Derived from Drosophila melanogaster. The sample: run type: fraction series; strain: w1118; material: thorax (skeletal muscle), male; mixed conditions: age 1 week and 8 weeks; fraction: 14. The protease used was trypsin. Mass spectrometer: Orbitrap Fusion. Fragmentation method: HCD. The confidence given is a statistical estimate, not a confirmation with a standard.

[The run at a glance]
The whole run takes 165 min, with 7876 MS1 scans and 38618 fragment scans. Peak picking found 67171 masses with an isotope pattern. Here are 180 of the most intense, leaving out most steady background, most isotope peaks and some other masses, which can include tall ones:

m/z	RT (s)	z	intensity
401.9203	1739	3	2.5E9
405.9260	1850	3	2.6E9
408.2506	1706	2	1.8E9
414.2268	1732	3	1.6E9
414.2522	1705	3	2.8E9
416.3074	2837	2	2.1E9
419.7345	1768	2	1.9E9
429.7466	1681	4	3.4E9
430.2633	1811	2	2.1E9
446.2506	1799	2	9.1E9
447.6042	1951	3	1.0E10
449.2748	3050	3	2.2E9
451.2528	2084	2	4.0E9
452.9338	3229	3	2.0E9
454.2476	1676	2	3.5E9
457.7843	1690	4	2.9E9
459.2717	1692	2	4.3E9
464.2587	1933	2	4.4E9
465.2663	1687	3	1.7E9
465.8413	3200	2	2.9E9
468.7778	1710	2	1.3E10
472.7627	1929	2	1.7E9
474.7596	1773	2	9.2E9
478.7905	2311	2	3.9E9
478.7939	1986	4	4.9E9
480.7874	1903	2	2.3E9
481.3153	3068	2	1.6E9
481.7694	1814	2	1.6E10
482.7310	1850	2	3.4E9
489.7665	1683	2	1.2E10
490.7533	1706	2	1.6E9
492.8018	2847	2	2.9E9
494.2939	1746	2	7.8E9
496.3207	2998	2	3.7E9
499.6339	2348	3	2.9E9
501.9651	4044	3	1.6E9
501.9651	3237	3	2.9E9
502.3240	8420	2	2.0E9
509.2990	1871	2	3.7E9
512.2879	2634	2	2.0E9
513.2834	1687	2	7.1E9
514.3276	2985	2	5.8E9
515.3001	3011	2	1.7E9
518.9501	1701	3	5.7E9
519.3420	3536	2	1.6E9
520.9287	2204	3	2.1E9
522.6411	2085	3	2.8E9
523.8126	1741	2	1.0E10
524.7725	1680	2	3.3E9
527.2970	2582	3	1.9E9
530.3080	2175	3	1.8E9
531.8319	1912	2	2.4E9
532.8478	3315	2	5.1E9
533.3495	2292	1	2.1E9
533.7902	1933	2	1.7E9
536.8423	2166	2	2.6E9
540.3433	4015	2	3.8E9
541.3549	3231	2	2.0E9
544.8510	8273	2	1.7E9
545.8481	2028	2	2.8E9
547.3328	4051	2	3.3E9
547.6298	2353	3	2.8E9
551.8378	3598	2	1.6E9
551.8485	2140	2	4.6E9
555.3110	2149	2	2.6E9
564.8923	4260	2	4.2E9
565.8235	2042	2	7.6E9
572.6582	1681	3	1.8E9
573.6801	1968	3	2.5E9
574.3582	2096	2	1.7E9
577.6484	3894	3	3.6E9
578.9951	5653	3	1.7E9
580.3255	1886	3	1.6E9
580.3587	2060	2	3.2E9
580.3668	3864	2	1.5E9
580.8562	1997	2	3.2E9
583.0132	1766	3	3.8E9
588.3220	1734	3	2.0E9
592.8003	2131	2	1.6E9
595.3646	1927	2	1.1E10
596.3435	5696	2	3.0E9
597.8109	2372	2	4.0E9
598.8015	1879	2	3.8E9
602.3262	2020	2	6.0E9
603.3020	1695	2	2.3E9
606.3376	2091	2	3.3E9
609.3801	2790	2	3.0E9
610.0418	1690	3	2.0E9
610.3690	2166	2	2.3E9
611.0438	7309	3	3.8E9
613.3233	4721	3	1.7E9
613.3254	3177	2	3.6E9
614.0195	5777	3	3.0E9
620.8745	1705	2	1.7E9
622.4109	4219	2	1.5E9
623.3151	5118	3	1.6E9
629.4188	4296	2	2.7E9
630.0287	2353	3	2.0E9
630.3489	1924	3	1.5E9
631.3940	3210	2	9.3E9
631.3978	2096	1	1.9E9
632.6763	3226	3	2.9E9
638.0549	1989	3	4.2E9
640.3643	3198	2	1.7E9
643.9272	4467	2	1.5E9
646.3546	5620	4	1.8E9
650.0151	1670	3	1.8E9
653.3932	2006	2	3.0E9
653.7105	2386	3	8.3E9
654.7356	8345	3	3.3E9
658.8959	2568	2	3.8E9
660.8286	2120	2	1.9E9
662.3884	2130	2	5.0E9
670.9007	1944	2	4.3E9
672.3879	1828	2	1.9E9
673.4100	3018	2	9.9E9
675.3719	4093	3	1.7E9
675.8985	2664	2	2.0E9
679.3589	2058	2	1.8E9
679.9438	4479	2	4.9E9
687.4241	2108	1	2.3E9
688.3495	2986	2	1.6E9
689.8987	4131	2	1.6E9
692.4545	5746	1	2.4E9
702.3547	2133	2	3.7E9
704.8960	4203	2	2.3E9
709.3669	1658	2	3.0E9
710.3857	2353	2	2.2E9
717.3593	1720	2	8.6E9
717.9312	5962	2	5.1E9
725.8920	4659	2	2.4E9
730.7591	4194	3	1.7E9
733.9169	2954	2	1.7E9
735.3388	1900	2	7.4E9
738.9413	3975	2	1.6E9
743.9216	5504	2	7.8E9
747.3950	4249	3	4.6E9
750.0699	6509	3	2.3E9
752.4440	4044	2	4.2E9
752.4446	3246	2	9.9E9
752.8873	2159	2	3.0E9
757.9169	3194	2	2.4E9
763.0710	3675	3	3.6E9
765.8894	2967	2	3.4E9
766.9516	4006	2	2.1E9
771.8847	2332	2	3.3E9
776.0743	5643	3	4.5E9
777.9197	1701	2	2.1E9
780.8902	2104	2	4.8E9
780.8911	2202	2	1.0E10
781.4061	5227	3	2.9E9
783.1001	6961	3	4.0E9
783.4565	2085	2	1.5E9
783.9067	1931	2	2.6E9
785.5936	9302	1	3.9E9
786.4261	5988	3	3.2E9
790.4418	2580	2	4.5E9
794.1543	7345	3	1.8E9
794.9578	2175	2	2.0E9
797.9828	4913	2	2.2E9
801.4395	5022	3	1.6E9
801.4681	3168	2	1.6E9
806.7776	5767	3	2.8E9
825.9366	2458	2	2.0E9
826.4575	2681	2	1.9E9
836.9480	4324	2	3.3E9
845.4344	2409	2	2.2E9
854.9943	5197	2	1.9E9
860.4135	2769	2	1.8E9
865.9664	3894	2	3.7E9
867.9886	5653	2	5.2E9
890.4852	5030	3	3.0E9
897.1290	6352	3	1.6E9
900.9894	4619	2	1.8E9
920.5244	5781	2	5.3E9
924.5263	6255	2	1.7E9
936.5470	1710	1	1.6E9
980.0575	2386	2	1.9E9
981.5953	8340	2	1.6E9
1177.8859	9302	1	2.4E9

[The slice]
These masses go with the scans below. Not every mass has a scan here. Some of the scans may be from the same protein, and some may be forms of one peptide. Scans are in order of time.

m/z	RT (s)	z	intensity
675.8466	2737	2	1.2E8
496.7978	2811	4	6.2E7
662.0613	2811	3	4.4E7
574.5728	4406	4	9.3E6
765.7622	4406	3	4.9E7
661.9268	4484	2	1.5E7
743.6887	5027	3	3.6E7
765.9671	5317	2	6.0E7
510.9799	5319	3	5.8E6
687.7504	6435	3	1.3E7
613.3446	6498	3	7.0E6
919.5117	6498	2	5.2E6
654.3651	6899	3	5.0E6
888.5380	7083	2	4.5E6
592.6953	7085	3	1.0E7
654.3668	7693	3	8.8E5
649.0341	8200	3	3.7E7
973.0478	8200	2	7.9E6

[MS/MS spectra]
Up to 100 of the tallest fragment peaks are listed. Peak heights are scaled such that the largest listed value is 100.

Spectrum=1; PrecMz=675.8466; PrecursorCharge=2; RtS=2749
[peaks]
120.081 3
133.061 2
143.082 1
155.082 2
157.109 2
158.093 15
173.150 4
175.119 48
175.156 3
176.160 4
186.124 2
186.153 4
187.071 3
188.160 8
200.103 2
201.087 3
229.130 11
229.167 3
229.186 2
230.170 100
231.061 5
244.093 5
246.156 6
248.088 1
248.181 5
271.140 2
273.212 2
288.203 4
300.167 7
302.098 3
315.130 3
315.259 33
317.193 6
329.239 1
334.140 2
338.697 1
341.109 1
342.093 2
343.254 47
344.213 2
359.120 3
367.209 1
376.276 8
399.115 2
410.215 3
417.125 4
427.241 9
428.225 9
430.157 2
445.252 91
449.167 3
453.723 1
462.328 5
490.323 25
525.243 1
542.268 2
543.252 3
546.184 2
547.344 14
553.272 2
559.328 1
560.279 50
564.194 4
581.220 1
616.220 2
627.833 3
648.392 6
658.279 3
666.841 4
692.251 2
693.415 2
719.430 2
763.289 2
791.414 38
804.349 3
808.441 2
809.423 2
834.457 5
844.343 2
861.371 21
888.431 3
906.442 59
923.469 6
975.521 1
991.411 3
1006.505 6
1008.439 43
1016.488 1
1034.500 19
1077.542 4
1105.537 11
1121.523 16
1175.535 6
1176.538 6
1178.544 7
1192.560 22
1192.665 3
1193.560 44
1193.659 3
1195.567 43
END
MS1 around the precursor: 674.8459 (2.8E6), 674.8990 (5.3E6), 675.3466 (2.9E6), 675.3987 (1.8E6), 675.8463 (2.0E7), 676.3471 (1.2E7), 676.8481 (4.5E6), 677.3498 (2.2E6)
Likeliest peptide: (tmt)-LFGEDDQAAR
How sure: firm, 99%
Source protein: ATP-dependent (S)-NAD(P)H-hydrate dehydratase (Naxd, Q9VVW8)
Identified fragments: [(120.08, "Imm-F"), (143.08, "internal AA"), (157.11, "y(1)-18"), (158.09, "y(1)-17"), (175.12, "y(1)"), (187.07, "internal GE"), (200.10, "internal QA"), (229.13, "y(2)-17"), (230.17, "tag ion"), (231.06, "internal DD"), (244.09, "internal DQ"), (246.16, "y(2)"), (271.14, "internal QAA"), (300.17, "y(3)-17"), (302.10, "internal GED"), (315.13, "internal DQA"), (315.26, "a(1)"), (317.19, "y(3)"), (334.14, "internal FGE"), (343.25, "b(1)"), (359.12, "internal DDQ"), (417.13, "internal GEDD"), (427.24, "y(4)-18"), (428.23, "y(4)-17"), (430.16, "internal DDQA"), (445.25, "y(4)"), (449.17, "internal FGED"), (462.33, "a(2)"), (490.32, "b(2)"), (542.27, "y(5)-18"), (543.25, "y(5)-17"), (547.34, "b(3)"), (560.28, "y(5)"), (658.28, "y(6)-17"), (666.84, "p-18^2+"), (791.41, "b(5)"), (804.35, "y(7)"), (844.34, "y(8)-17"), (861.37, "y(8)"), (888.43, "b(6)-18"), (906.44, "b(6)"), (991.41, "y(9)-17"), (1006.51, "a(7)"), (1008.44, "y(9)"), (1016.49, "b(7)-18"), (1034.50, "b(7)"), (1077.54, "a(8)"), (1105.54, "b(8)")]

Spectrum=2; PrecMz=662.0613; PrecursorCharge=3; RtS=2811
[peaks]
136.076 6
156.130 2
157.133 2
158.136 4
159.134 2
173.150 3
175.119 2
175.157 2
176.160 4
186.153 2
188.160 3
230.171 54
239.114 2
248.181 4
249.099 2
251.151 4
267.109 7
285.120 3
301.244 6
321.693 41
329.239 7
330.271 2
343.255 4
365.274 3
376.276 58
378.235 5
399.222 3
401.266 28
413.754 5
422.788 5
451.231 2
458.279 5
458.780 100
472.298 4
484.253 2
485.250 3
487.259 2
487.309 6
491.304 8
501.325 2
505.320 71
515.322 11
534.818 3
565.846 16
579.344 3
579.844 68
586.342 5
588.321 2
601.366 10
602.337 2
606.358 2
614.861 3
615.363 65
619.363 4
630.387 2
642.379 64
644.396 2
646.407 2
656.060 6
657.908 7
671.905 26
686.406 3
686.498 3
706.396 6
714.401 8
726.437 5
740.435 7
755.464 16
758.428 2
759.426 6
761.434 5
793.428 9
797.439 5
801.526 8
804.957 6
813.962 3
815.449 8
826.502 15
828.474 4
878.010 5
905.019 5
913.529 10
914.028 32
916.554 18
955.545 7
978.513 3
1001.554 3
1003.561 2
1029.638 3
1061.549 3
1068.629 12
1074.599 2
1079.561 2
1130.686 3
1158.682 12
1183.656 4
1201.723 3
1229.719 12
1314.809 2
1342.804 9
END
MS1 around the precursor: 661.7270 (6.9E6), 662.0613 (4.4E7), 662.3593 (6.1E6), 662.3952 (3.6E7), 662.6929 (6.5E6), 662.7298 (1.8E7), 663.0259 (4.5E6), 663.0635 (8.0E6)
Likeliest peptide: (tmt)-VK(tmt)DDIEALHEK(tmt)
How sure: firm, 99%
Source protein: Dynein heavy chain, cytoplasmic (Dhc64C, P37276)
Identified fragments: [(230.17, "tag ion"), (239.11, "internal HE-28"), (249.10, "internal HE-18"), (251.15, "internal LH"), (267.11, "internal HE"), (301.24, "a(1)"), (321.69, "y(3)^2+"), (329.24, "b(1)"), (376.28, "y(1)"), (378.24, "y(4)^2+"), (401.27, "b(3)^2+"), (413.75, "y(5)^2+"), (451.23, "internal EALH"), (458.78, "b(4)^2+"), (487.31, "y(2)-18"), (505.32, "y(2)"), (515.32, "b(5)^2+"), (534.82, "y(7)^2+"), (579.84, "b(6)^2+"), (588.32, "internal K(tmt)DD"), (606.36, "b(7)-18^2+"), (615.36, "b(7)^2+"), (642.38, "y(3)"), (656.06, "p-18^3+"), (671.91, "b(8)^2+"), (686.50, "b(2)"), (740.44, "b(9)^2+"), (755.46, "y(4)"), (801.53, "b(3)"), (804.96, "b(10)^2+"), (826.50, "y(5)"), (828.47, "y(10)^2+"), (916.55, "b(4)"), (955.55, "y(6)"), (1029.64, "b(5)"), (1068.63, "y(7)"), (1130.69, "a(6)"), (1158.68, "b(6)"), (1183.66, "y(8)"), (1201.72, "a(7)"), (1229.72, "b(7)"), (1314.81, "a(8)"), (1342.80, "b(8)")]

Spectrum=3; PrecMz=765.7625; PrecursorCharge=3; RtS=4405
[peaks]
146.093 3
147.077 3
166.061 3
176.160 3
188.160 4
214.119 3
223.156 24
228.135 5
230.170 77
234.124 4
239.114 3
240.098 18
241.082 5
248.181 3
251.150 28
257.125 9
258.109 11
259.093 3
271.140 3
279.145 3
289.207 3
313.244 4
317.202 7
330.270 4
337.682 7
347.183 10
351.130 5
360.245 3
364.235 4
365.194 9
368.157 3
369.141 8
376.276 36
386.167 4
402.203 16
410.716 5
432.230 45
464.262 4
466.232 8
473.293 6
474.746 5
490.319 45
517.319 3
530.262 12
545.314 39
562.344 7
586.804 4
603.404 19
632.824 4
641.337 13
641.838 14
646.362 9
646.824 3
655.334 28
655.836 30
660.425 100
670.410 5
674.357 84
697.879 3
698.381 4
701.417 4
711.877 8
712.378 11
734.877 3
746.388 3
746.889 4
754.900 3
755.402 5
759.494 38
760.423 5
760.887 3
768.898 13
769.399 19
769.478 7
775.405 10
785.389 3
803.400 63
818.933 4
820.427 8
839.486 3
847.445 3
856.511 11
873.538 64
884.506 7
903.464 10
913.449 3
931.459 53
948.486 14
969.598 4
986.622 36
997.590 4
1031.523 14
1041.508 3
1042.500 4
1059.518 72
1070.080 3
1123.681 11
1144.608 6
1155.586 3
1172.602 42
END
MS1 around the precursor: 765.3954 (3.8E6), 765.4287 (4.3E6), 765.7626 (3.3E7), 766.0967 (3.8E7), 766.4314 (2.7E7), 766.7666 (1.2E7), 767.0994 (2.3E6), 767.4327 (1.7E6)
Likeliest peptide: (tmt)-SDLEEQQLHLNVGLNK(tmt)
How sure: firm, 99%
Source protein: Dynein heavy chain, cytoplasmic (Dhc64C, P37276)
Identified fragments: [(214.12, "internal NV"), (223.16, "internal LH-28"), (228.14, "internal LN"), (230.17, "tag ion"), (240.10, "internal EQ-18"), (241.08, "internal EE-18"), (251.15, "internal LH"), (257.13, "internal QQ"), (258.11, "internal EQ"), (259.09, "internal EE"), (271.14, "internal NVG"), (289.21, "a(1)"), (317.20, "b(1)"), (364.24, "internal LHL"), (365.19, "internal HLN"), (368.16, "internal EQQ-18"), (376.28, "y(1)"), (386.17, "internal EQQ"), (432.23, "b(2)"), (464.26, "internal HLNV"), (473.29, "y(2)-17"), (490.32, "y(2)"), (517.32, "a(3)"), (545.31, "b(3)"), (562.34, "y(8)^2+"), (603.40, "y(3)"), (646.36, "a(4)"), (646.82, "b(9)-17^2+"), (655.33, "b(9)^2+"), (655.84, "b(9)^2+ 13C"), (660.43, "y(4)"), (674.36, "b(4)"), (711.88, "b(10)^2+"), (712.38, "b(10)^2+ 13C"), (759.49, "y(5)"), (768.90, "b(11)^2+"), (769.40, "b(11)^2+ 13C"), (775.41, "a(5)"), (785.39, "b(5)-18"), (803.40, "b(5)"), (856.51, "y(6)-17"), (873.54, "y(6)"), (903.46, "a(6)"), (913.45, "b(6)-18"), (931.46, "b(6)"), (969.60, "y(7)-17"), (986.62, "y(7)"), (1031.52, "a(7)"), (1041.51, "b(7)-18"), (1042.50, "b(7)-17"), (1059.52, "b(7)"), (1123.68, "y(8)"), (1144.61, "a(8)"), (1155.59, "b(8)-17"), (1172.60, "b(8)")]

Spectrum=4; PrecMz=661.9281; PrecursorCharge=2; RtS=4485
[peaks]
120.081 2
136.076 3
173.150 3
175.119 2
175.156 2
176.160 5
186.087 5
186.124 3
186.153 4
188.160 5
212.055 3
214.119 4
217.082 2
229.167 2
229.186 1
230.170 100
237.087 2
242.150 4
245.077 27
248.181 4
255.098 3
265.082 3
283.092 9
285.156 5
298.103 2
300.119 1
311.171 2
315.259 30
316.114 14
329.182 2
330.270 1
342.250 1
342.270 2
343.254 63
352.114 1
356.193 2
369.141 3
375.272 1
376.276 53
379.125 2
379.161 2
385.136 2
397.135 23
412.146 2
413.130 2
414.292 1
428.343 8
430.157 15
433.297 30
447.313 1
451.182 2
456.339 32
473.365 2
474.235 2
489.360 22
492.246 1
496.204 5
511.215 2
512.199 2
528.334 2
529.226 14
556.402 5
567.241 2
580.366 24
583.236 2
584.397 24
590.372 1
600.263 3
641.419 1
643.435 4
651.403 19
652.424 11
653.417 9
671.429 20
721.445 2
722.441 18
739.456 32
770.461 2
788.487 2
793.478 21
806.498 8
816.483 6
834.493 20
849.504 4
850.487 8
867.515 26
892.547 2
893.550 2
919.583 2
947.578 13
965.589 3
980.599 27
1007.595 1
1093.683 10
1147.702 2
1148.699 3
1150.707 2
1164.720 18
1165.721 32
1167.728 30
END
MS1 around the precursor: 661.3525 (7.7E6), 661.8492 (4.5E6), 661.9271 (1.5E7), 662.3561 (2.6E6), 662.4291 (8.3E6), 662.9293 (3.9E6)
Likeliest peptide: (tmt)-LIQSYIK(tmt)
How sure: firm, 99%
Source protein: Dynein heavy chain, cytoplasmic (Dhc64C, P37276)
Identified fragments: [(136.08, "Imm-Y"), (230.17, "tag ion"), (242.15, "internal IQ"), (311.17, "internal IQS-18"), (315.26, "a(1)"), (329.18, "internal IQS"), (343.25, "b(1)"), (376.28, "y(1)"), (379.16, "internal QSY"), (428.34, "a(2)"), (456.34, "b(2)"), (489.36, "y(2)"), (492.25, "internal IQSY"), (556.40, "a(3)"), (584.40, "b(3)"), (643.44, "a(4)"), (652.42, "y(3)"), (653.42, "p-17^2+"), (671.43, "b(4)"), (721.45, "y(4)-18"), (739.46, "y(4)"), (806.50, "a(5)"), (816.48, "b(5)-18"), (834.49, "b(5)"), (849.50, "y(5)-18"), (850.49, "y(5)-17"), (867.52, "y(5)"), (919.58, "a(6)"), (947.58, "b(6)"), (980.60, "y(6)")]

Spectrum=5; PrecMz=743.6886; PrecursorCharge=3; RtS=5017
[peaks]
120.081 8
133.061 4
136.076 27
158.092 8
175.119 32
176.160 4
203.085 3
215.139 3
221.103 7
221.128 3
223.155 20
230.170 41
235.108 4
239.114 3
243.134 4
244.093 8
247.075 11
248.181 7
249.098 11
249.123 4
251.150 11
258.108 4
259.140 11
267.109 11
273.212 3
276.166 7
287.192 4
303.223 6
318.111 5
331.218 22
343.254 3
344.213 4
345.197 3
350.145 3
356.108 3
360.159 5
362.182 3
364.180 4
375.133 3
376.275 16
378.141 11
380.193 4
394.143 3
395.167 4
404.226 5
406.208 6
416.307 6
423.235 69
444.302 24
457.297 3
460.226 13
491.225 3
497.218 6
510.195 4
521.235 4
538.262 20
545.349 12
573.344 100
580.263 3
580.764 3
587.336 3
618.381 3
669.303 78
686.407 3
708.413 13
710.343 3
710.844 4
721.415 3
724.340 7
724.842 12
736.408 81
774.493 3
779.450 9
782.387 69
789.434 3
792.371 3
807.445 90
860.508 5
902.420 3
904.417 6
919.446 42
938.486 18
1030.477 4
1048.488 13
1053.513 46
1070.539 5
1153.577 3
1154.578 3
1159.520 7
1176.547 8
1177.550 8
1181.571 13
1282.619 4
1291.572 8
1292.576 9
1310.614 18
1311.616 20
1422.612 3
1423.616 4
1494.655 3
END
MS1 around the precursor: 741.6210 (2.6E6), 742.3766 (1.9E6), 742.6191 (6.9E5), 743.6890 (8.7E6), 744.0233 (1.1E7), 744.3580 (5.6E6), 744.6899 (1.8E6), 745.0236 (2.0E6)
Likeliest peptide: (tmt)-TLEYAMDQEHIMDFTR
How sure: firm, 99%
Source protein: Dynein heavy chain, cytoplasmic (Dhc64C, P37276)
Identified fragments: [(120.08, "Imm-F"), (136.08, "Imm-Y"), (158.09, "y(1)-17"), (175.12, "y(1)"), (203.09, "internal AM"), (215.14, "internal LE-28"), (221.13, "internal FT-28"), (223.16, "internal HI-28"), (230.17, "tag ion"), (235.11, "internal YA"), (239.11, "internal EH-28"), (243.13, "internal LE"), (244.09, "internal DQ"), (247.08, "internal MD"), (249.10, "internal EH-18"), (249.12, "internal FT"), (251.15, "internal HI"), (258.11, "internal QE"), (259.14, "y(2)-17"), (267.11, "internal EH"), (276.17, "y(2)"), (303.22, "a(1)"), (318.11, "internal AMD"), (331.22, "b(1)"), (360.16, "internal IMD"), (362.18, "internal EHI-18"), (375.13, "internal MDQ"), (380.19, "internal EHI"), (394.14, "internal MDF"), (395.17, "internal QEH"), (406.21, "y(3)-17"), (416.31, "a(2)"), (423.24, "y(3)"), (444.30, "b(2)"), (460.23, "y(7)^2+"), (497.22, "internal HIMD"), (510.20, "internal DQEH"), (521.24, "y(4)-17"), (538.26, "y(4)"), (545.35, "a(3)"), (573.34, "b(3)"), (580.26, "y(9)-17^2+"), (580.76, "y(9)-17^2+ 13C"), (669.30, "y(5)"), (708.41, "a(4)"), (724.34, "b(10)^2+"), (724.84, "b(10)^2+ 13C"), (736.41, "b(4)"), (779.45, "a(5)"), (782.39, "y(6)"), (789.43, "b(5)-18"), (807.45, "b(5)"), (902.42, "y(7)-17"), (919.45, "y(7)"), (938.49, "b(6)"), (1030.48, "y(8)-18"), (1048.49, "y(8)"), (1053.51, "b(7)"), (1153.58, "a(8)"), (1154.58, "a(8) 13C"), (1159.52, "y(9)-17"), (1176.55, "y(9)"), (1177.55, "y(9) 13C"), (1181.57, "b(8)"), (1282.62, "a(9)"), (1291.57, "y(10)"), (1292.58, "y(10) 13C"), (1310.61, "b(9)"), (1311.62, "b(9) 13C"), (1422.61, "y(11)"), (1423.62, "y(11) 13C")]

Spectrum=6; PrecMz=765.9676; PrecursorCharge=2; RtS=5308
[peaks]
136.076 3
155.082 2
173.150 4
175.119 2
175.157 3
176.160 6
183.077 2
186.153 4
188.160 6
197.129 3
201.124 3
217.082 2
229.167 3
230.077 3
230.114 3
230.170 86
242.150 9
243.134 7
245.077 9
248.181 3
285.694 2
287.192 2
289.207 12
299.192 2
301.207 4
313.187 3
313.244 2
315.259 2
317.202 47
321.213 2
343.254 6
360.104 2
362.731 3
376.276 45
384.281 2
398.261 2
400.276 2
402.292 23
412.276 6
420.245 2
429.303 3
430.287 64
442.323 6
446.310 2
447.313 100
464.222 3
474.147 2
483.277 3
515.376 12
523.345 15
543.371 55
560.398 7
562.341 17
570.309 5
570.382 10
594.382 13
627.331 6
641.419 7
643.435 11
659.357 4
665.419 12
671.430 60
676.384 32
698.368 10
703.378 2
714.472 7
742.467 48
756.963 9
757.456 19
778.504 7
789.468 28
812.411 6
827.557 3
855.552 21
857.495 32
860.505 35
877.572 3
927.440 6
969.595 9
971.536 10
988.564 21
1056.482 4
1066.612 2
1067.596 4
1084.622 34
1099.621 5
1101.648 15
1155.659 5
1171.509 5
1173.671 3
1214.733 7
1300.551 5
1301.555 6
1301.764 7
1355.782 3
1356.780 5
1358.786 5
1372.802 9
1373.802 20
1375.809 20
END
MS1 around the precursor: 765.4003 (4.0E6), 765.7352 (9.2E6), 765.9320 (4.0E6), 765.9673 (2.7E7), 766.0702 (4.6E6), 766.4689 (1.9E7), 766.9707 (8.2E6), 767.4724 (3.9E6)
Likeliest peptide: (tmt)-SLLQALNDAK(tmt)
How sure: firm, 99%
Source protein: Dynein heavy chain, cytoplasmic (Dhc64C, P37276)
Identified fragments: [(230.08, "internal ND"), (230.17, "tag ion"), (242.15, "internal LQ"), (289.21, "a(1)"), (313.19, "internal LQA"), (317.20, "b(1)"), (376.28, "y(1)"), (402.29, "a(2)"), (412.28, "b(2)-18"), (429.30, "y(2)-18"), (430.29, "b(2)"), (447.31, "y(2)"), (515.38, "a(3)"), (543.37, "b(3)"), (562.34, "y(3)"), (643.44, "a(4)"), (659.36, "y(4)-17"), (671.43, "b(4)"), (676.38, "y(4)"), (714.47, "a(5)"), (742.47, "b(5)"), (756.96, "p-18^2+"), (757.46, "p-17^2+"), (789.47, "y(5)"), (827.56, "a(6)"), (855.55, "b(6)"), (860.51, "y(6)"), (969.60, "b(7)"), (971.54, "y(7)-17"), (988.56, "y(7)"), (1066.61, "b(8)-18"), (1067.60, "b(8)-17"), (1084.62, "b(8)"), (1101.65, "y(8)"), (1155.66, "b(9)"), (1214.73, "y(9)")]

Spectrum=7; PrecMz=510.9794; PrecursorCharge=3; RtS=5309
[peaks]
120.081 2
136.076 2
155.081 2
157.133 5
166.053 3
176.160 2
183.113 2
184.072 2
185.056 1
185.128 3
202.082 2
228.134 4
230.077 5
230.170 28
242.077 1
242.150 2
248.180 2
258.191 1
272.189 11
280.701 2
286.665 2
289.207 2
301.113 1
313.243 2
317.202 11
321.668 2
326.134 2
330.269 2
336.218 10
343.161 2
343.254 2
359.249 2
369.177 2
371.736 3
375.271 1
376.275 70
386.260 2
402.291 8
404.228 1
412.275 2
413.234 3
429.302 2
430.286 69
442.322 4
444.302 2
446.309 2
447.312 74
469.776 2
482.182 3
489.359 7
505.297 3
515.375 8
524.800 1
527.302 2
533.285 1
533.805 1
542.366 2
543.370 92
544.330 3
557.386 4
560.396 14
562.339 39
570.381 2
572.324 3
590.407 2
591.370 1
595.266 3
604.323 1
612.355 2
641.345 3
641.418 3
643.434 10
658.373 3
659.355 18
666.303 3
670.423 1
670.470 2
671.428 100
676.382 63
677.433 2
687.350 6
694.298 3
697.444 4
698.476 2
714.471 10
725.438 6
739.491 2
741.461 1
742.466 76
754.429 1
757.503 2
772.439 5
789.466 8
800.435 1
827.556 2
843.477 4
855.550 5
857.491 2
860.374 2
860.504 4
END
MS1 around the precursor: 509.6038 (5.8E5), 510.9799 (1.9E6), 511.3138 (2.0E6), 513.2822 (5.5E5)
The same neutral mass as scan 6, at another charge and at about the same time. Shared peaks include that scan's b(5), b(6), y(1), y(2), y(3), y(4), y(5) and y(6).
Likeliest peptide: (tmt)-SLLQALNDAK(tmt)
How sure: firm, 99%
Source protein: Dynein heavy chain, cytoplasmic (Dhc64C, P37276)
Identified fragments: [(157.13, "internal AL-28"), (185.13, "internal AL"), (202.08, "internal ND-28"), (228.13, "internal LN"), (230.08, "internal ND"), (230.17, "tag ion"), (242.15, "internal LQ"), (289.21, "a(1)"), (301.11, "internal NDA"), (317.20, "b(1)"), (343.16, "internal LND"), (359.25, "y(1)-17"), (376.28, "y(1)"), (402.29, "a(2)"), (412.28, "b(2)-18"), (429.30, "y(2)-18"), (430.29, "b(2)"), (447.31, "y(2)"), (515.38, "a(3)"), (543.37, "b(3)"), (544.33, "y(3)-18"), (562.34, "y(3)"), (643.43, "a(4)"), (658.37, "y(4)-18"), (659.36, "y(4)-17"), (671.43, "b(4)"), (676.38, "y(4)"), (714.47, "a(5)"), (725.44, "b(5)-17"), (742.47, "b(5)"), (772.44, "y(5)-17"), (789.47, "y(5)"), (827.56, "a(6)"), (843.48, "y(6)-17"), (855.55, "b(6)"), (860.50, "y(6)")]

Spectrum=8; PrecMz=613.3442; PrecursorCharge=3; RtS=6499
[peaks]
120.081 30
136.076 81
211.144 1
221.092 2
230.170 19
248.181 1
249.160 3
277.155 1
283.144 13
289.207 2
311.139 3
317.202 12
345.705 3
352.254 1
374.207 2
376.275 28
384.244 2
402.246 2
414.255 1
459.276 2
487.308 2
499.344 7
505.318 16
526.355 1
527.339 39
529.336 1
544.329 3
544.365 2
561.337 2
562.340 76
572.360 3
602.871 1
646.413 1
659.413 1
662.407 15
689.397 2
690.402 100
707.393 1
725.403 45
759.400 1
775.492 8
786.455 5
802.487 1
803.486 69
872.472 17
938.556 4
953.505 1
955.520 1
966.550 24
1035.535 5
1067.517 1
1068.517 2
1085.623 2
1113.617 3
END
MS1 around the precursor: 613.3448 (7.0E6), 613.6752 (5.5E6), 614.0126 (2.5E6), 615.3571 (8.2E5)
Likeliest peptide: (tmt)-SPIYIYFYGEK(tmt)
How sure: firm, 99%
Source protein: Thioredoxin domain-containing protein 17 (CG3939, Q32V02)
Identified fragments: [(120.08, "Imm-F"), (136.08, "Imm-Y"), (211.14, "internal PI"), (221.09, "internal YG"), (230.17, "tag ion"), (249.16, "internal IY-28"), (277.16, "internal IY"), (283.14, "internal YF-28"), (289.21, "a(1)"), (311.14, "internal YF"), (317.20, "b(1)"), (374.21, "internal PIY"), (376.28, "y(1)"), (414.26, "b(2)"), (487.31, "y(2)-18"), (499.34, "a(3)"), (505.32, "y(2)"), (527.34, "b(3)"), (544.33, "y(3)-18"), (562.34, "y(3)"), (662.41, "a(4)"), (690.40, "b(4)"), (707.39, "y(4)-18"), (725.40, "y(4)"), (775.49, "a(5)"), (803.49, "b(5)"), (872.47, "y(5)"), (938.56, "a(6)"), (966.55, "b(6)"), (1035.54, "y(6)"), (1085.62, "a(7)"), (1113.62, "b(7)")]

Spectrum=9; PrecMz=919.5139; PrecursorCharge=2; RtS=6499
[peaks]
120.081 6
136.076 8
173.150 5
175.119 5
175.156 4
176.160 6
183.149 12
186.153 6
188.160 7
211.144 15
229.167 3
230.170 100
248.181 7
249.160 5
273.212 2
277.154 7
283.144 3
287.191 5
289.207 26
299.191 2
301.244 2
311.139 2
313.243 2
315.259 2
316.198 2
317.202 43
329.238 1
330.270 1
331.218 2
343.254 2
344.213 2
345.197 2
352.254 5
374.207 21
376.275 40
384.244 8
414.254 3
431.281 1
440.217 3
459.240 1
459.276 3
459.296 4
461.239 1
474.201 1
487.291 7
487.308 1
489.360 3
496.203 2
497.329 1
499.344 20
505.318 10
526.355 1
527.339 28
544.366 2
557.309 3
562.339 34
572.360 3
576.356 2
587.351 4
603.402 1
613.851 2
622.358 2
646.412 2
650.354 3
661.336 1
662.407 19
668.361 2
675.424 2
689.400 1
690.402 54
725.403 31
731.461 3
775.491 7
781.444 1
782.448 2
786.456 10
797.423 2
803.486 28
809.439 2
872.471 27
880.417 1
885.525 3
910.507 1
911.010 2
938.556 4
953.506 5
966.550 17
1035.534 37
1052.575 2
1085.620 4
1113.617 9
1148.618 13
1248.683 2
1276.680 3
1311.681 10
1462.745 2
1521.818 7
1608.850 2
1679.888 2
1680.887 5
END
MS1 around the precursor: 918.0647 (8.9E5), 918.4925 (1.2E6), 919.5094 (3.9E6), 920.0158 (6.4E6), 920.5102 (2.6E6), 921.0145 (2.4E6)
The same neutral mass as scan 8, in a different charge state and at about the same time. Shared peaks include that scan's b(6), b(7), y(1), y(2), y(3), y(4), y(5) and y(6).
Likeliest peptide: (tmt)-SPIYIYFYGEK(tmt)
How sure: firm, 99%
Source protein: Thioredoxin domain-containing protein 17 (CG3939, Q32V02)
Identified fragments: [(120.08, "Imm-F"), (136.08, "Imm-Y"), (183.15, "internal PI-28"), (211.14, "internal PI"), (230.17, "tag ion"), (249.16, "internal IY-28"), (277.15, "internal IY"), (283.14, "internal YF-28"), (289.21, "a(1)"), (311.14, "internal YF"), (317.20, "b(1)"), (374.21, "internal PIY"), (376.28, "y(1)"), (414.25, "b(2)"), (440.22, "internal YIY"), (474.20, "internal YFY"), (487.29, "internal PIYI"), (487.31, "y(2)-18"), (499.34, "a(3)"), (505.32, "y(2)"), (527.34, "b(3)"), (562.34, "y(3)"), (650.35, "internal PIYIY"), (662.41, "a(4)"), (690.40, "b(4)"), (725.40, "y(4)"), (775.49, "a(5)"), (797.42, "internal PIYIYF"), (803.49, "b(5)"), (872.47, "y(5)"), (910.51, "p-18^2+"), (911.01, "p-18^2+ 13C"), (938.56, "a(6)"), (966.55, "b(6)"), (1035.53, "y(6)"), (1085.62, "a(7)"), (1113.62, "b(7)"), (1148.62, "y(7)"), (1248.68, "a(8)"), (1276.68, "b(8)"), (1311.68, "y(8)"), (1462.75, "b(10)"), (1521.82, "y(10)")]

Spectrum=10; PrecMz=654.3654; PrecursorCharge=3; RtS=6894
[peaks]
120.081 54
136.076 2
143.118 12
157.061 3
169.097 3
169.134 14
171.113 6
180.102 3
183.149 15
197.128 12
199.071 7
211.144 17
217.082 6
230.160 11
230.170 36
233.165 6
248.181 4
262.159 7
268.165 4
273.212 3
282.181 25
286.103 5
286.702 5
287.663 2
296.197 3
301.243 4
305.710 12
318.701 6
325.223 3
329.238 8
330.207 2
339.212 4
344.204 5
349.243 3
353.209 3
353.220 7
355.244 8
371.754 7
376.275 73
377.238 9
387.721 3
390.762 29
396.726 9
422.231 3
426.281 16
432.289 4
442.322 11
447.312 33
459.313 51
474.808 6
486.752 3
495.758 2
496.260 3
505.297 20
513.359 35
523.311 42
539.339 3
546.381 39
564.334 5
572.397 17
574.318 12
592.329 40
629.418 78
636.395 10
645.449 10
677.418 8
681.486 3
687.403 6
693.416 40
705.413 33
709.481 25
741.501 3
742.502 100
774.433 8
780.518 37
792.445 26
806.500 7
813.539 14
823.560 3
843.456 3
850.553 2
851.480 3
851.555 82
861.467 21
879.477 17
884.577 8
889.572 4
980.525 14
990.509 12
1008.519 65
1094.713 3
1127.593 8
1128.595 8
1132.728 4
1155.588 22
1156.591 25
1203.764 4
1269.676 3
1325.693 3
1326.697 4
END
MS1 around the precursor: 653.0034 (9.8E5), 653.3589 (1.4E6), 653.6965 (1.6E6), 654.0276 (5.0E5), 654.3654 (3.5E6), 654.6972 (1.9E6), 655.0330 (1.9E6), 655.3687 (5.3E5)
Likeliest peptide: (tmt)-FQSISSEFLGLM(ox)K(tmt)
How sure: firm, 99%
Source protein: Dynein heavy chain, cytoplasmic (Dhc64C, P37276)
Identified fragments: [(120.08, "Imm-F"), (230.16, "y(2)-64^2+"), (230.17, "tag ion"), (262.16, "y(2)^2+"), (286.70, "y(3)-64^2+"), (318.70, "y(3)^2+"), (349.24, "a(1)"), (376.28, "y(1)"), (377.24, "b(1)"), (459.31, "y(2)-64"), (505.30, "b(2)"), (523.31, "y(2)"), (564.33, "a(3)"), (572.40, "y(3)-64"), (574.32, "b(3)-18"), (592.33, "b(3)"), (629.42, "y(4)-64"), (636.40, "y(3)"), (677.42, "a(4)"), (687.40, "b(4)-18"), (693.42, "y(4)"), (705.41, "b(4)"), (742.50, "y(5)-64"), (774.43, "b(5)-18"), (792.45, "b(5)"), (806.50, "y(5)"), (851.48, "a(6)"), (861.47, "b(6)-18"), (879.48, "b(6)"), (889.57, "y(6)-64"), (980.53, "a(7)"), (990.51, "b(7)-18"), (1008.52, "b(7)"), (1127.59, "a(8)"), (1128.60, "a(8) 13C"), (1155.59, "b(8)"), (1156.59, "b(8) 13C"), (1325.69, "b(10)"), (1326.70, "b(10) 13C")]

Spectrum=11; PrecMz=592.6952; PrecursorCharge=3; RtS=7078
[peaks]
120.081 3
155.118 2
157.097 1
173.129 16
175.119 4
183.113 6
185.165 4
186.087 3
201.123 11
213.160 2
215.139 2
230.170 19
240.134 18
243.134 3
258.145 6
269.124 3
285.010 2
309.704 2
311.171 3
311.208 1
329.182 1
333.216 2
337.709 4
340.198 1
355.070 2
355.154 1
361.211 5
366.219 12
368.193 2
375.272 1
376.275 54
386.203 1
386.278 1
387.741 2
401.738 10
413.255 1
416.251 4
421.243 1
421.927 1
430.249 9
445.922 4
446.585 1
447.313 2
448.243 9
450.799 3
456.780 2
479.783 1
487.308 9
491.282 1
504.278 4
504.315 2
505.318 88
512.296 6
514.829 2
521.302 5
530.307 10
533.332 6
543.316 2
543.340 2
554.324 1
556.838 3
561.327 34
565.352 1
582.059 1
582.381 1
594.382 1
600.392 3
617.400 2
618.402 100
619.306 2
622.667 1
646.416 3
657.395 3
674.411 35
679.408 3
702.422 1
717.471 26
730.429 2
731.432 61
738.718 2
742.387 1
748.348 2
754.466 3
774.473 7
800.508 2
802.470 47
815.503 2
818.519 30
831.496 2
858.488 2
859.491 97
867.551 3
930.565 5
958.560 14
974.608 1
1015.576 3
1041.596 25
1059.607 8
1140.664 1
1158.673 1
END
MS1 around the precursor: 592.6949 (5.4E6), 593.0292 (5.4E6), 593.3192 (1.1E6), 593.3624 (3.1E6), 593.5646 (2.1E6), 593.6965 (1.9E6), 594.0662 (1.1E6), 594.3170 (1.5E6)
Likeliest peptide: (tmt)-MSLLGAGVTVLEK(tmt)
How sure: firm, 99%
Source protein: ATP-dependent (S)-NAD(P)H-hydrate dehydratase (Naxd, Q9VVW8)
Identified fragments: [(157.10, "internal GV"), (173.13, "internal SL-28"), (183.11, "internal SL-18"), (185.17, "internal VL-28"), (186.09, "internal GAG"), (201.12, "internal SL"), (213.16, "internal VL"), (215.14, "internal LE-28"), (230.17, "tag ion"), (240.13, "internal GVT-18"), (243.13, "internal LE"), (258.15, "internal GVT"), (309.70, "y(3)^2+"), (329.18, "internal AGVT"), (333.22, "a(1)"), (361.21, "b(1)"), (376.28, "y(1)"), (448.24, "b(2)"), (487.31, "y(2)-18"), (505.32, "y(2)"), (533.33, "a(3)"), (543.32, "b(3)-18"), (561.33, "b(3)"), (600.39, "y(3)-18"), (618.40, "y(3)"), (646.42, "a(4)"), (674.41, "b(4)"), (717.47, "y(4)"), (731.43, "b(5)"), (774.47, "a(6)"), (800.51, "y(5)-18"), (802.47, "b(6)"), (818.52, "y(5)"), (831.50, "a(7)"), (859.49, "b(7)"), (930.57, "a(8)"), (958.56, "b(8)"), (974.61, "y(7)"), (1041.60, "b(9)-18"), (1059.61, "b(9)"), (1140.66, "b(10)-18"), (1158.67, "b(10)")]

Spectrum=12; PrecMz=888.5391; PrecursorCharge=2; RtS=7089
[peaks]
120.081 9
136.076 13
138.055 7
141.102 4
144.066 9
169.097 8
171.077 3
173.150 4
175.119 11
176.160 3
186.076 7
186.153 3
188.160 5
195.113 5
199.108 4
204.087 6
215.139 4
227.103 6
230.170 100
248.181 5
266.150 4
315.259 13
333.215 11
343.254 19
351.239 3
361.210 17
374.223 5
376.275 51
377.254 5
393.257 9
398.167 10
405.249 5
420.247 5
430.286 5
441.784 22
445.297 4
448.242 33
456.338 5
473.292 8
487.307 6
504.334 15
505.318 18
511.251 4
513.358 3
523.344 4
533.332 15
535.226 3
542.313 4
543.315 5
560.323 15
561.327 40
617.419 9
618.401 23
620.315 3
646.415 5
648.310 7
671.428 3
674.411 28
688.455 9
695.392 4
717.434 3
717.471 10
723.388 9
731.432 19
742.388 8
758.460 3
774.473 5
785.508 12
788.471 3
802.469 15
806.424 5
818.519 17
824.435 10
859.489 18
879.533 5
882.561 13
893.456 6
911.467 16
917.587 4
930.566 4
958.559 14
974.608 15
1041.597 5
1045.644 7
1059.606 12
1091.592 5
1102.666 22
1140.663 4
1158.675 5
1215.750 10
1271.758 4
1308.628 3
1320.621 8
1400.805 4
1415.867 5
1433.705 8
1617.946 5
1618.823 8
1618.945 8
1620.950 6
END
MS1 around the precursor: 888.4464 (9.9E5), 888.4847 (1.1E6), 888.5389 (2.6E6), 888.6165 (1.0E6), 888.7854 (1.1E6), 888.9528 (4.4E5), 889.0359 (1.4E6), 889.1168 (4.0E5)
The same neutral mass as scan 11, in a different charge state and at about the same time. Shared peaks include scan 11's b(9), b(10), y(1), y(2), y(3), y(4), y(5) and y(7).
Likeliest peptide: (tmt)-MSLLGAGVTVLEK(tmt)
How sure: firm, 99%
Source protein: ATP-dependent (S)-NAD(P)H-hydrate dehydratase (Naxd, Q9VVW8)
Identified fragments: [(230.17, "tag ion"), (333.22, "a(1)"), (361.21, "b(1)"), (376.28, "y(1)"), (420.25, "a(2)"), (448.24, "b(2)"), (487.31, "y(2)-18"), (505.32, "y(2)"), (533.33, "a(3)"), (543.32, "b(3)-18"), (561.33, "b(3)"), (618.40, "y(3)"), (646.42, "a(4)"), (674.41, "b(4)"), (717.47, "y(4)"), (731.43, "b(5)"), (774.47, "a(6)"), (802.47, "b(6)"), (818.52, "y(5)"), (859.49, "b(7)"), (879.53, "p-18^2+"), (917.59, "y(6)"), (930.57, "a(8)"), (958.56, "b(8)"), (974.61, "y(7)"), (1041.60, "b(9)-18"), (1045.64, "y(8)"), (1059.61, "b(9)"), (1102.67, "y(9)"), (1140.66, "b(10)-18"), (1158.68, "b(10)"), (1215.75, "y(10)"), (1271.76, "b(11)"), (1400.81, "b(12)"), (1415.87, "y(12)")]

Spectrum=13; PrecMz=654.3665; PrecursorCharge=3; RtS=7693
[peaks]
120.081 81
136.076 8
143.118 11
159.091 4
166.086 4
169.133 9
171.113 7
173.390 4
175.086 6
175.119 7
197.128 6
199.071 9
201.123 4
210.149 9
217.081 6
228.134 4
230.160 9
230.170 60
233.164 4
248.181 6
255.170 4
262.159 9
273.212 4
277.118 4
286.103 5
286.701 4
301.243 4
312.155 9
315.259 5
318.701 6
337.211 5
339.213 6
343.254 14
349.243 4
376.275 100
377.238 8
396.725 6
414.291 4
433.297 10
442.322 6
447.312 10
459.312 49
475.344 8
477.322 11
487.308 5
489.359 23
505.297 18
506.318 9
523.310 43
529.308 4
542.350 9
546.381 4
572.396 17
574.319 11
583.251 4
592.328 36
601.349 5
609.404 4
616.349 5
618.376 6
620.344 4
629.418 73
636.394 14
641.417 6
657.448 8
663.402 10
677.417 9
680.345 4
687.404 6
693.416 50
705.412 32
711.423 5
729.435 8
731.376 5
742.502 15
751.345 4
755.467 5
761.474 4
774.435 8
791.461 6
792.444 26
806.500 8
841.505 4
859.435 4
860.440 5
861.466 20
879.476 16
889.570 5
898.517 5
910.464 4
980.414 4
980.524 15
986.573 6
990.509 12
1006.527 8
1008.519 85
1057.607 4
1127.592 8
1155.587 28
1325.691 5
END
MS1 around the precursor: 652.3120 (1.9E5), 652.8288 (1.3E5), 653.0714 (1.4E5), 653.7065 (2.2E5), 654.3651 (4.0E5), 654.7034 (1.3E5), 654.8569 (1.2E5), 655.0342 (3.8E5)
The same precursor as scan 10, but 13 min later. The peaks in common include scan 10's b(10), y(1), y(2), y(2)^2+, y(3), y(3)^2+, y(4) and y(5).
Likeliest peptide: (tmt)-FQSISSEFLGLM(ox)K(tmt)
How sure: firm, 99%
Source protein: Dynein heavy chain, cytoplasmic (Dhc64C, P37276)
Identified fragments: [(120.08, "Imm-F"), (143.12, "internal LG-28"), (171.11, "internal LG"), (199.07, "internal SE-18"), (201.12, "internal SI"), (217.08, "internal SE"), (230.16, "y(2)-64^2+"), (230.17, "tag ion"), (262.16, "y(2)^2+"), (277.12, "internal EF"), (286.70, "y(3)-64^2+"), (318.70, "y(3)^2+"), (349.24, "a(1)"), (376.28, "y(1)"), (377.24, "b(1)"), (459.31, "y(2)-64"), (505.30, "b(2)"), (523.31, "y(2)"), (572.40, "y(3)-64"), (574.32, "b(3)-18"), (592.33, "b(3)"), (629.42, "y(4)-64"), (636.39, "y(3)"), (677.42, "a(4)"), (687.40, "b(4)-18"), (693.42, "y(4)"), (705.41, "b(4)"), (742.50, "y(5)-64"), (774.44, "b(5)-18"), (792.44, "b(5)"), (806.50, "y(5)"), (861.47, "b(6)-18"), (879.48, "b(6)"), (889.57, "y(6)-64"), (980.52, "a(7)"), (990.51, "b(7)-18"), (1008.52, "b(7)"), (1127.59, "a(8)"), (1155.59, "b(8)"), (1325.69, "b(10)")]

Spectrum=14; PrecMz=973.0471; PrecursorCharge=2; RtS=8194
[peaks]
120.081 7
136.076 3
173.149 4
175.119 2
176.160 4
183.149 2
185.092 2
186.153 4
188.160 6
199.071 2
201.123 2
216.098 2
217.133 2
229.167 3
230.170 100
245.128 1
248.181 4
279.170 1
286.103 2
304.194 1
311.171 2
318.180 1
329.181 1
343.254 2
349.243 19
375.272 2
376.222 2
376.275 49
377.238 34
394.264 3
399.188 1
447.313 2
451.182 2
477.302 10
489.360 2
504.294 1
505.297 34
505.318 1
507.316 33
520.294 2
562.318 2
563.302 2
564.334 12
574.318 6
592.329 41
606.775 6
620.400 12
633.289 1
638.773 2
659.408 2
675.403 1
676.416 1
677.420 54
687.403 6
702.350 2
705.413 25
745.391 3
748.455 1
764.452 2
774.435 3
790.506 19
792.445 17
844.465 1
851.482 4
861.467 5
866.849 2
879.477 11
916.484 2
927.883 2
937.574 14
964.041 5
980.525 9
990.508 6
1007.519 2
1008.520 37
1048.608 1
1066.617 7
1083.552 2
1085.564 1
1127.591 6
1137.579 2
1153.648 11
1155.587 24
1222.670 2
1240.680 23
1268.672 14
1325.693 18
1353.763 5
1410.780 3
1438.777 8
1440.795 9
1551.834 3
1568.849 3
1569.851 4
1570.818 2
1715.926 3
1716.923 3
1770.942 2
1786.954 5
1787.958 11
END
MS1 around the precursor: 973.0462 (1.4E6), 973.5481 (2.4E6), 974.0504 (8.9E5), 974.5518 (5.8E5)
Against scan 10, this peptide measures about 15.99 Da lighter. Recurring here: that scan's b(3), b(4), b(5), b(6), b(7), b(8), b(10) and y(1). Shifted by that mass: scan 10's y(2) to 507.32, y(3) to 620.40, y(4) to 677.42, y(5) to 790.51.
Likeliest peptide: (tmt)-FQSISSEFLGLMK(tmt)
How sure: firm, 99%
Source protein: Dynein heavy chain, cytoplasmic (Dhc64C, P37276)
Identified fragments: [(120.08, "Imm-F"), (201.12, "internal SI"), (216.10, "internal QS"), (230.17, "tag ion"), (311.17, "internal QSI-18"), (318.18, "internal FLG"), (329.18, "internal QSI"), (349.24, "a(1)"), (376.28, "y(1)"), (377.24, "b(1)"), (451.18, "internal SSEF"), (477.30, "a(2)"), (505.30, "b(2)"), (507.32, "y(2)"), (564.33, "a(3)"), (574.32, "b(3)-18"), (592.33, "b(3)"), (620.40, "y(3)"), (659.41, "y(4)-18"), (677.42, "y(4)"), (687.40, "b(4)-18"), (705.41, "b(4)"), (764.45, "a(5)"), (774.44, "b(5)-18"), (790.51, "y(5)"), (792.45, "b(5)"), (851.48, "a(6)"), (861.47, "b(6)-18"), (879.48, "b(6)"), (937.57, "y(6)"), (964.04, "p-18^2+"), (980.53, "a(7)"), (990.51, "b(7)-18"), (1008.52, "b(7)"), (1048.61, "y(7)-18"), (1066.62, "y(7)"), (1127.59, "a(8)"), (1137.58, "b(8)-18"), (1153.65, "y(8)"), (1155.59, "b(8)"), (1222.67, "y(9)-18"), (1240.68, "y(9)"), (1268.67, "b(9)"), (1325.69, "b(10)"), (1353.76, "y(10)"), (1410.78, "a(11)"), (1438.78, "b(11)"), (1440.80, "y(11)"), (1568.85, "y(12)"), (1569.85, "y(12) 13C")]

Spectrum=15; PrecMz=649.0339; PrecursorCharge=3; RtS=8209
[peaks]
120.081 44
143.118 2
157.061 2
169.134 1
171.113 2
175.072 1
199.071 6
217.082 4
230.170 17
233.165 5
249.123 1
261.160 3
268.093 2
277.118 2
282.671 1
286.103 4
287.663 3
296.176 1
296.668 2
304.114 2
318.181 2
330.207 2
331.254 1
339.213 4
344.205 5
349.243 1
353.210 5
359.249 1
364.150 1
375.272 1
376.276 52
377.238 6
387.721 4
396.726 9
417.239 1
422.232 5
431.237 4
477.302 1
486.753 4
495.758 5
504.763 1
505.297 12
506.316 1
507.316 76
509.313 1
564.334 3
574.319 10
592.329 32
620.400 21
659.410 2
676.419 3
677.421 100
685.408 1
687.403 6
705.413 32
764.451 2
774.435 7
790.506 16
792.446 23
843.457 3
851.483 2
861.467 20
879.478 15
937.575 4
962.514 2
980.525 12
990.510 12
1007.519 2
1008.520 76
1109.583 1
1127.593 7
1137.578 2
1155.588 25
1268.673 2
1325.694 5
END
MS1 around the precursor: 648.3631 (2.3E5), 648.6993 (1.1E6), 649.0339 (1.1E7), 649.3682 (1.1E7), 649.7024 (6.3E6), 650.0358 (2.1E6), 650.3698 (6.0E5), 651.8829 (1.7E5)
Same neutral mass as scan 14, at another charge and at about the same time. Shared peaks include that scan's b(9), b(10), y(1), y(2), y(3), y(4), y(5) and y(6).
Likeliest peptide: (tmt)-FQSISSEFLGLMK(tmt)
How sure: firm, 99%
Source protein: Dynein heavy chain, cytoplasmic (Dhc64C, P37276)
Identified fragments: [(120.08, "Imm-F"), (143.12, "internal LG-28"), (157.06, "internal SS-18"), (171.11, "internal LG"), (175.07, "internal SS"), (199.07, "internal SE-18"), (217.08, "internal SE"), (230.17, "tag ion"), (233.17, "internal FL-28"), (249.12, "internal EF-28"), (261.16, "internal FL"), (277.12, "internal EF"), (286.10, "internal SSE-18"), (304.11, "internal SSE"), (318.18, "internal FLG"), (339.21, "y(4)^2+"), (349.24, "a(1)"), (359.25, "y(1)-17"), (364.15, "internal SEF"), (376.28, "y(1)"), (377.24, "b(1)"), (477.30, "a(2)"), (505.30, "b(2)"), (507.32, "y(2)"), (564.33, "a(3)"), (574.32, "b(3)-18"), (592.33, "b(3)"), (620.40, "y(3)"), (659.41, "y(4)-18"), (677.42, "y(4)"), (687.40, "b(4)-18"), (705.41, "b(4)"), (764.45, "a(5)"), (774.44, "b(5)-18"), (790.51, "y(5)"), (792.45, "b(5)"), (851.48, "a(6)"), (861.47, "b(6)-18"), (879.48, "b(6)"), (937.58, "y(6)"), (980.53, "a(7)"), (990.51, "b(7)-18"), (1008.52, "b(7)"), (1127.59, "a(8)"), (1137.58, "b(8)-18"), (1155.59, "b(8)"), (1268.67, "b(9)"), (1325.69, "b(10)")]

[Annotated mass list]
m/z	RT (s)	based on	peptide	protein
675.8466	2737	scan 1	(tmt)-LFGEDDQAAR	Naxd
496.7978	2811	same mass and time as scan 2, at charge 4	(tmt)-VK(tmt)DDIEALHEK(tmt)	Dhc64C
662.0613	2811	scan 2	(tmt)-VK(tmt)DDIEALHEK(tmt)	Dhc64C
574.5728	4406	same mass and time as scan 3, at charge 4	(tmt)-SDLEEQQLHLNVGLNK(tmt)	Dhc64C
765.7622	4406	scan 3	(tmt)-SDLEEQQLHLNVGLNK(tmt)	Dhc64C
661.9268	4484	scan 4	(tmt)-LIQSYIK(tmt)	Dhc64C
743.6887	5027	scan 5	(tmt)-TLEYAMDQEHIMDFTR	Dhc64C
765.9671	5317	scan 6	(tmt)-SLLQALNDAK(tmt)	Dhc64C
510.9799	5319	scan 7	(tmt)-SLLQALNDAK(tmt)	Dhc64C
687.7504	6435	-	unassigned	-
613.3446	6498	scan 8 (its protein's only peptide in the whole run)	(tmt)-SPIYIYFYGEK(tmt)	Thioredoxin domain-containing protein 17 (Q32V02) (rests on one peptide)
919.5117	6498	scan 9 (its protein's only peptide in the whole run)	(tmt)-SPIYIYFYGEK(tmt)	Thioredoxin domain-containing protein 17 (Q32V02) (rests on one peptide)
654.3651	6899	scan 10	(tmt)-FQSISSEFLGLM(ox)K(tmt)	Dhc64C
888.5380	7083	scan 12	(tmt)-MSLLGAGVTVLEK(tmt)	Naxd
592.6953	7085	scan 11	(tmt)-MSLLGAGVTVLEK(tmt)	Naxd
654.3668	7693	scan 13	(tmt)-FQSISSEFLGLM(ox)K(tmt)	Dhc64C
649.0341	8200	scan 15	(tmt)-FQSISSEFLGLMK(tmt)	Dhc64C
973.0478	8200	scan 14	(tmt)-FQSISSEFLGLMK(tmt)	Dhc64C

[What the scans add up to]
- Scans 1, 11 and 12: 2 peptides of ATP-dependent (S)-NAD(P)H-hydrate dehydratase (Naxd, Q9VVW8). These scans cover residues 174-183 and 186-198 of its 300 residues.
- Scans 2, 3, 4, 5, 6, 7, 10, 13, 14 and 15: 6 peptides of Dynein heavy chain, cytoplasmic (Dhc64C, P37276). These scans cover residues 606-616, 1379-1385, 1558-1570, 2421-2436, 3177-3192 and 3734-3743 of its 4639 residues.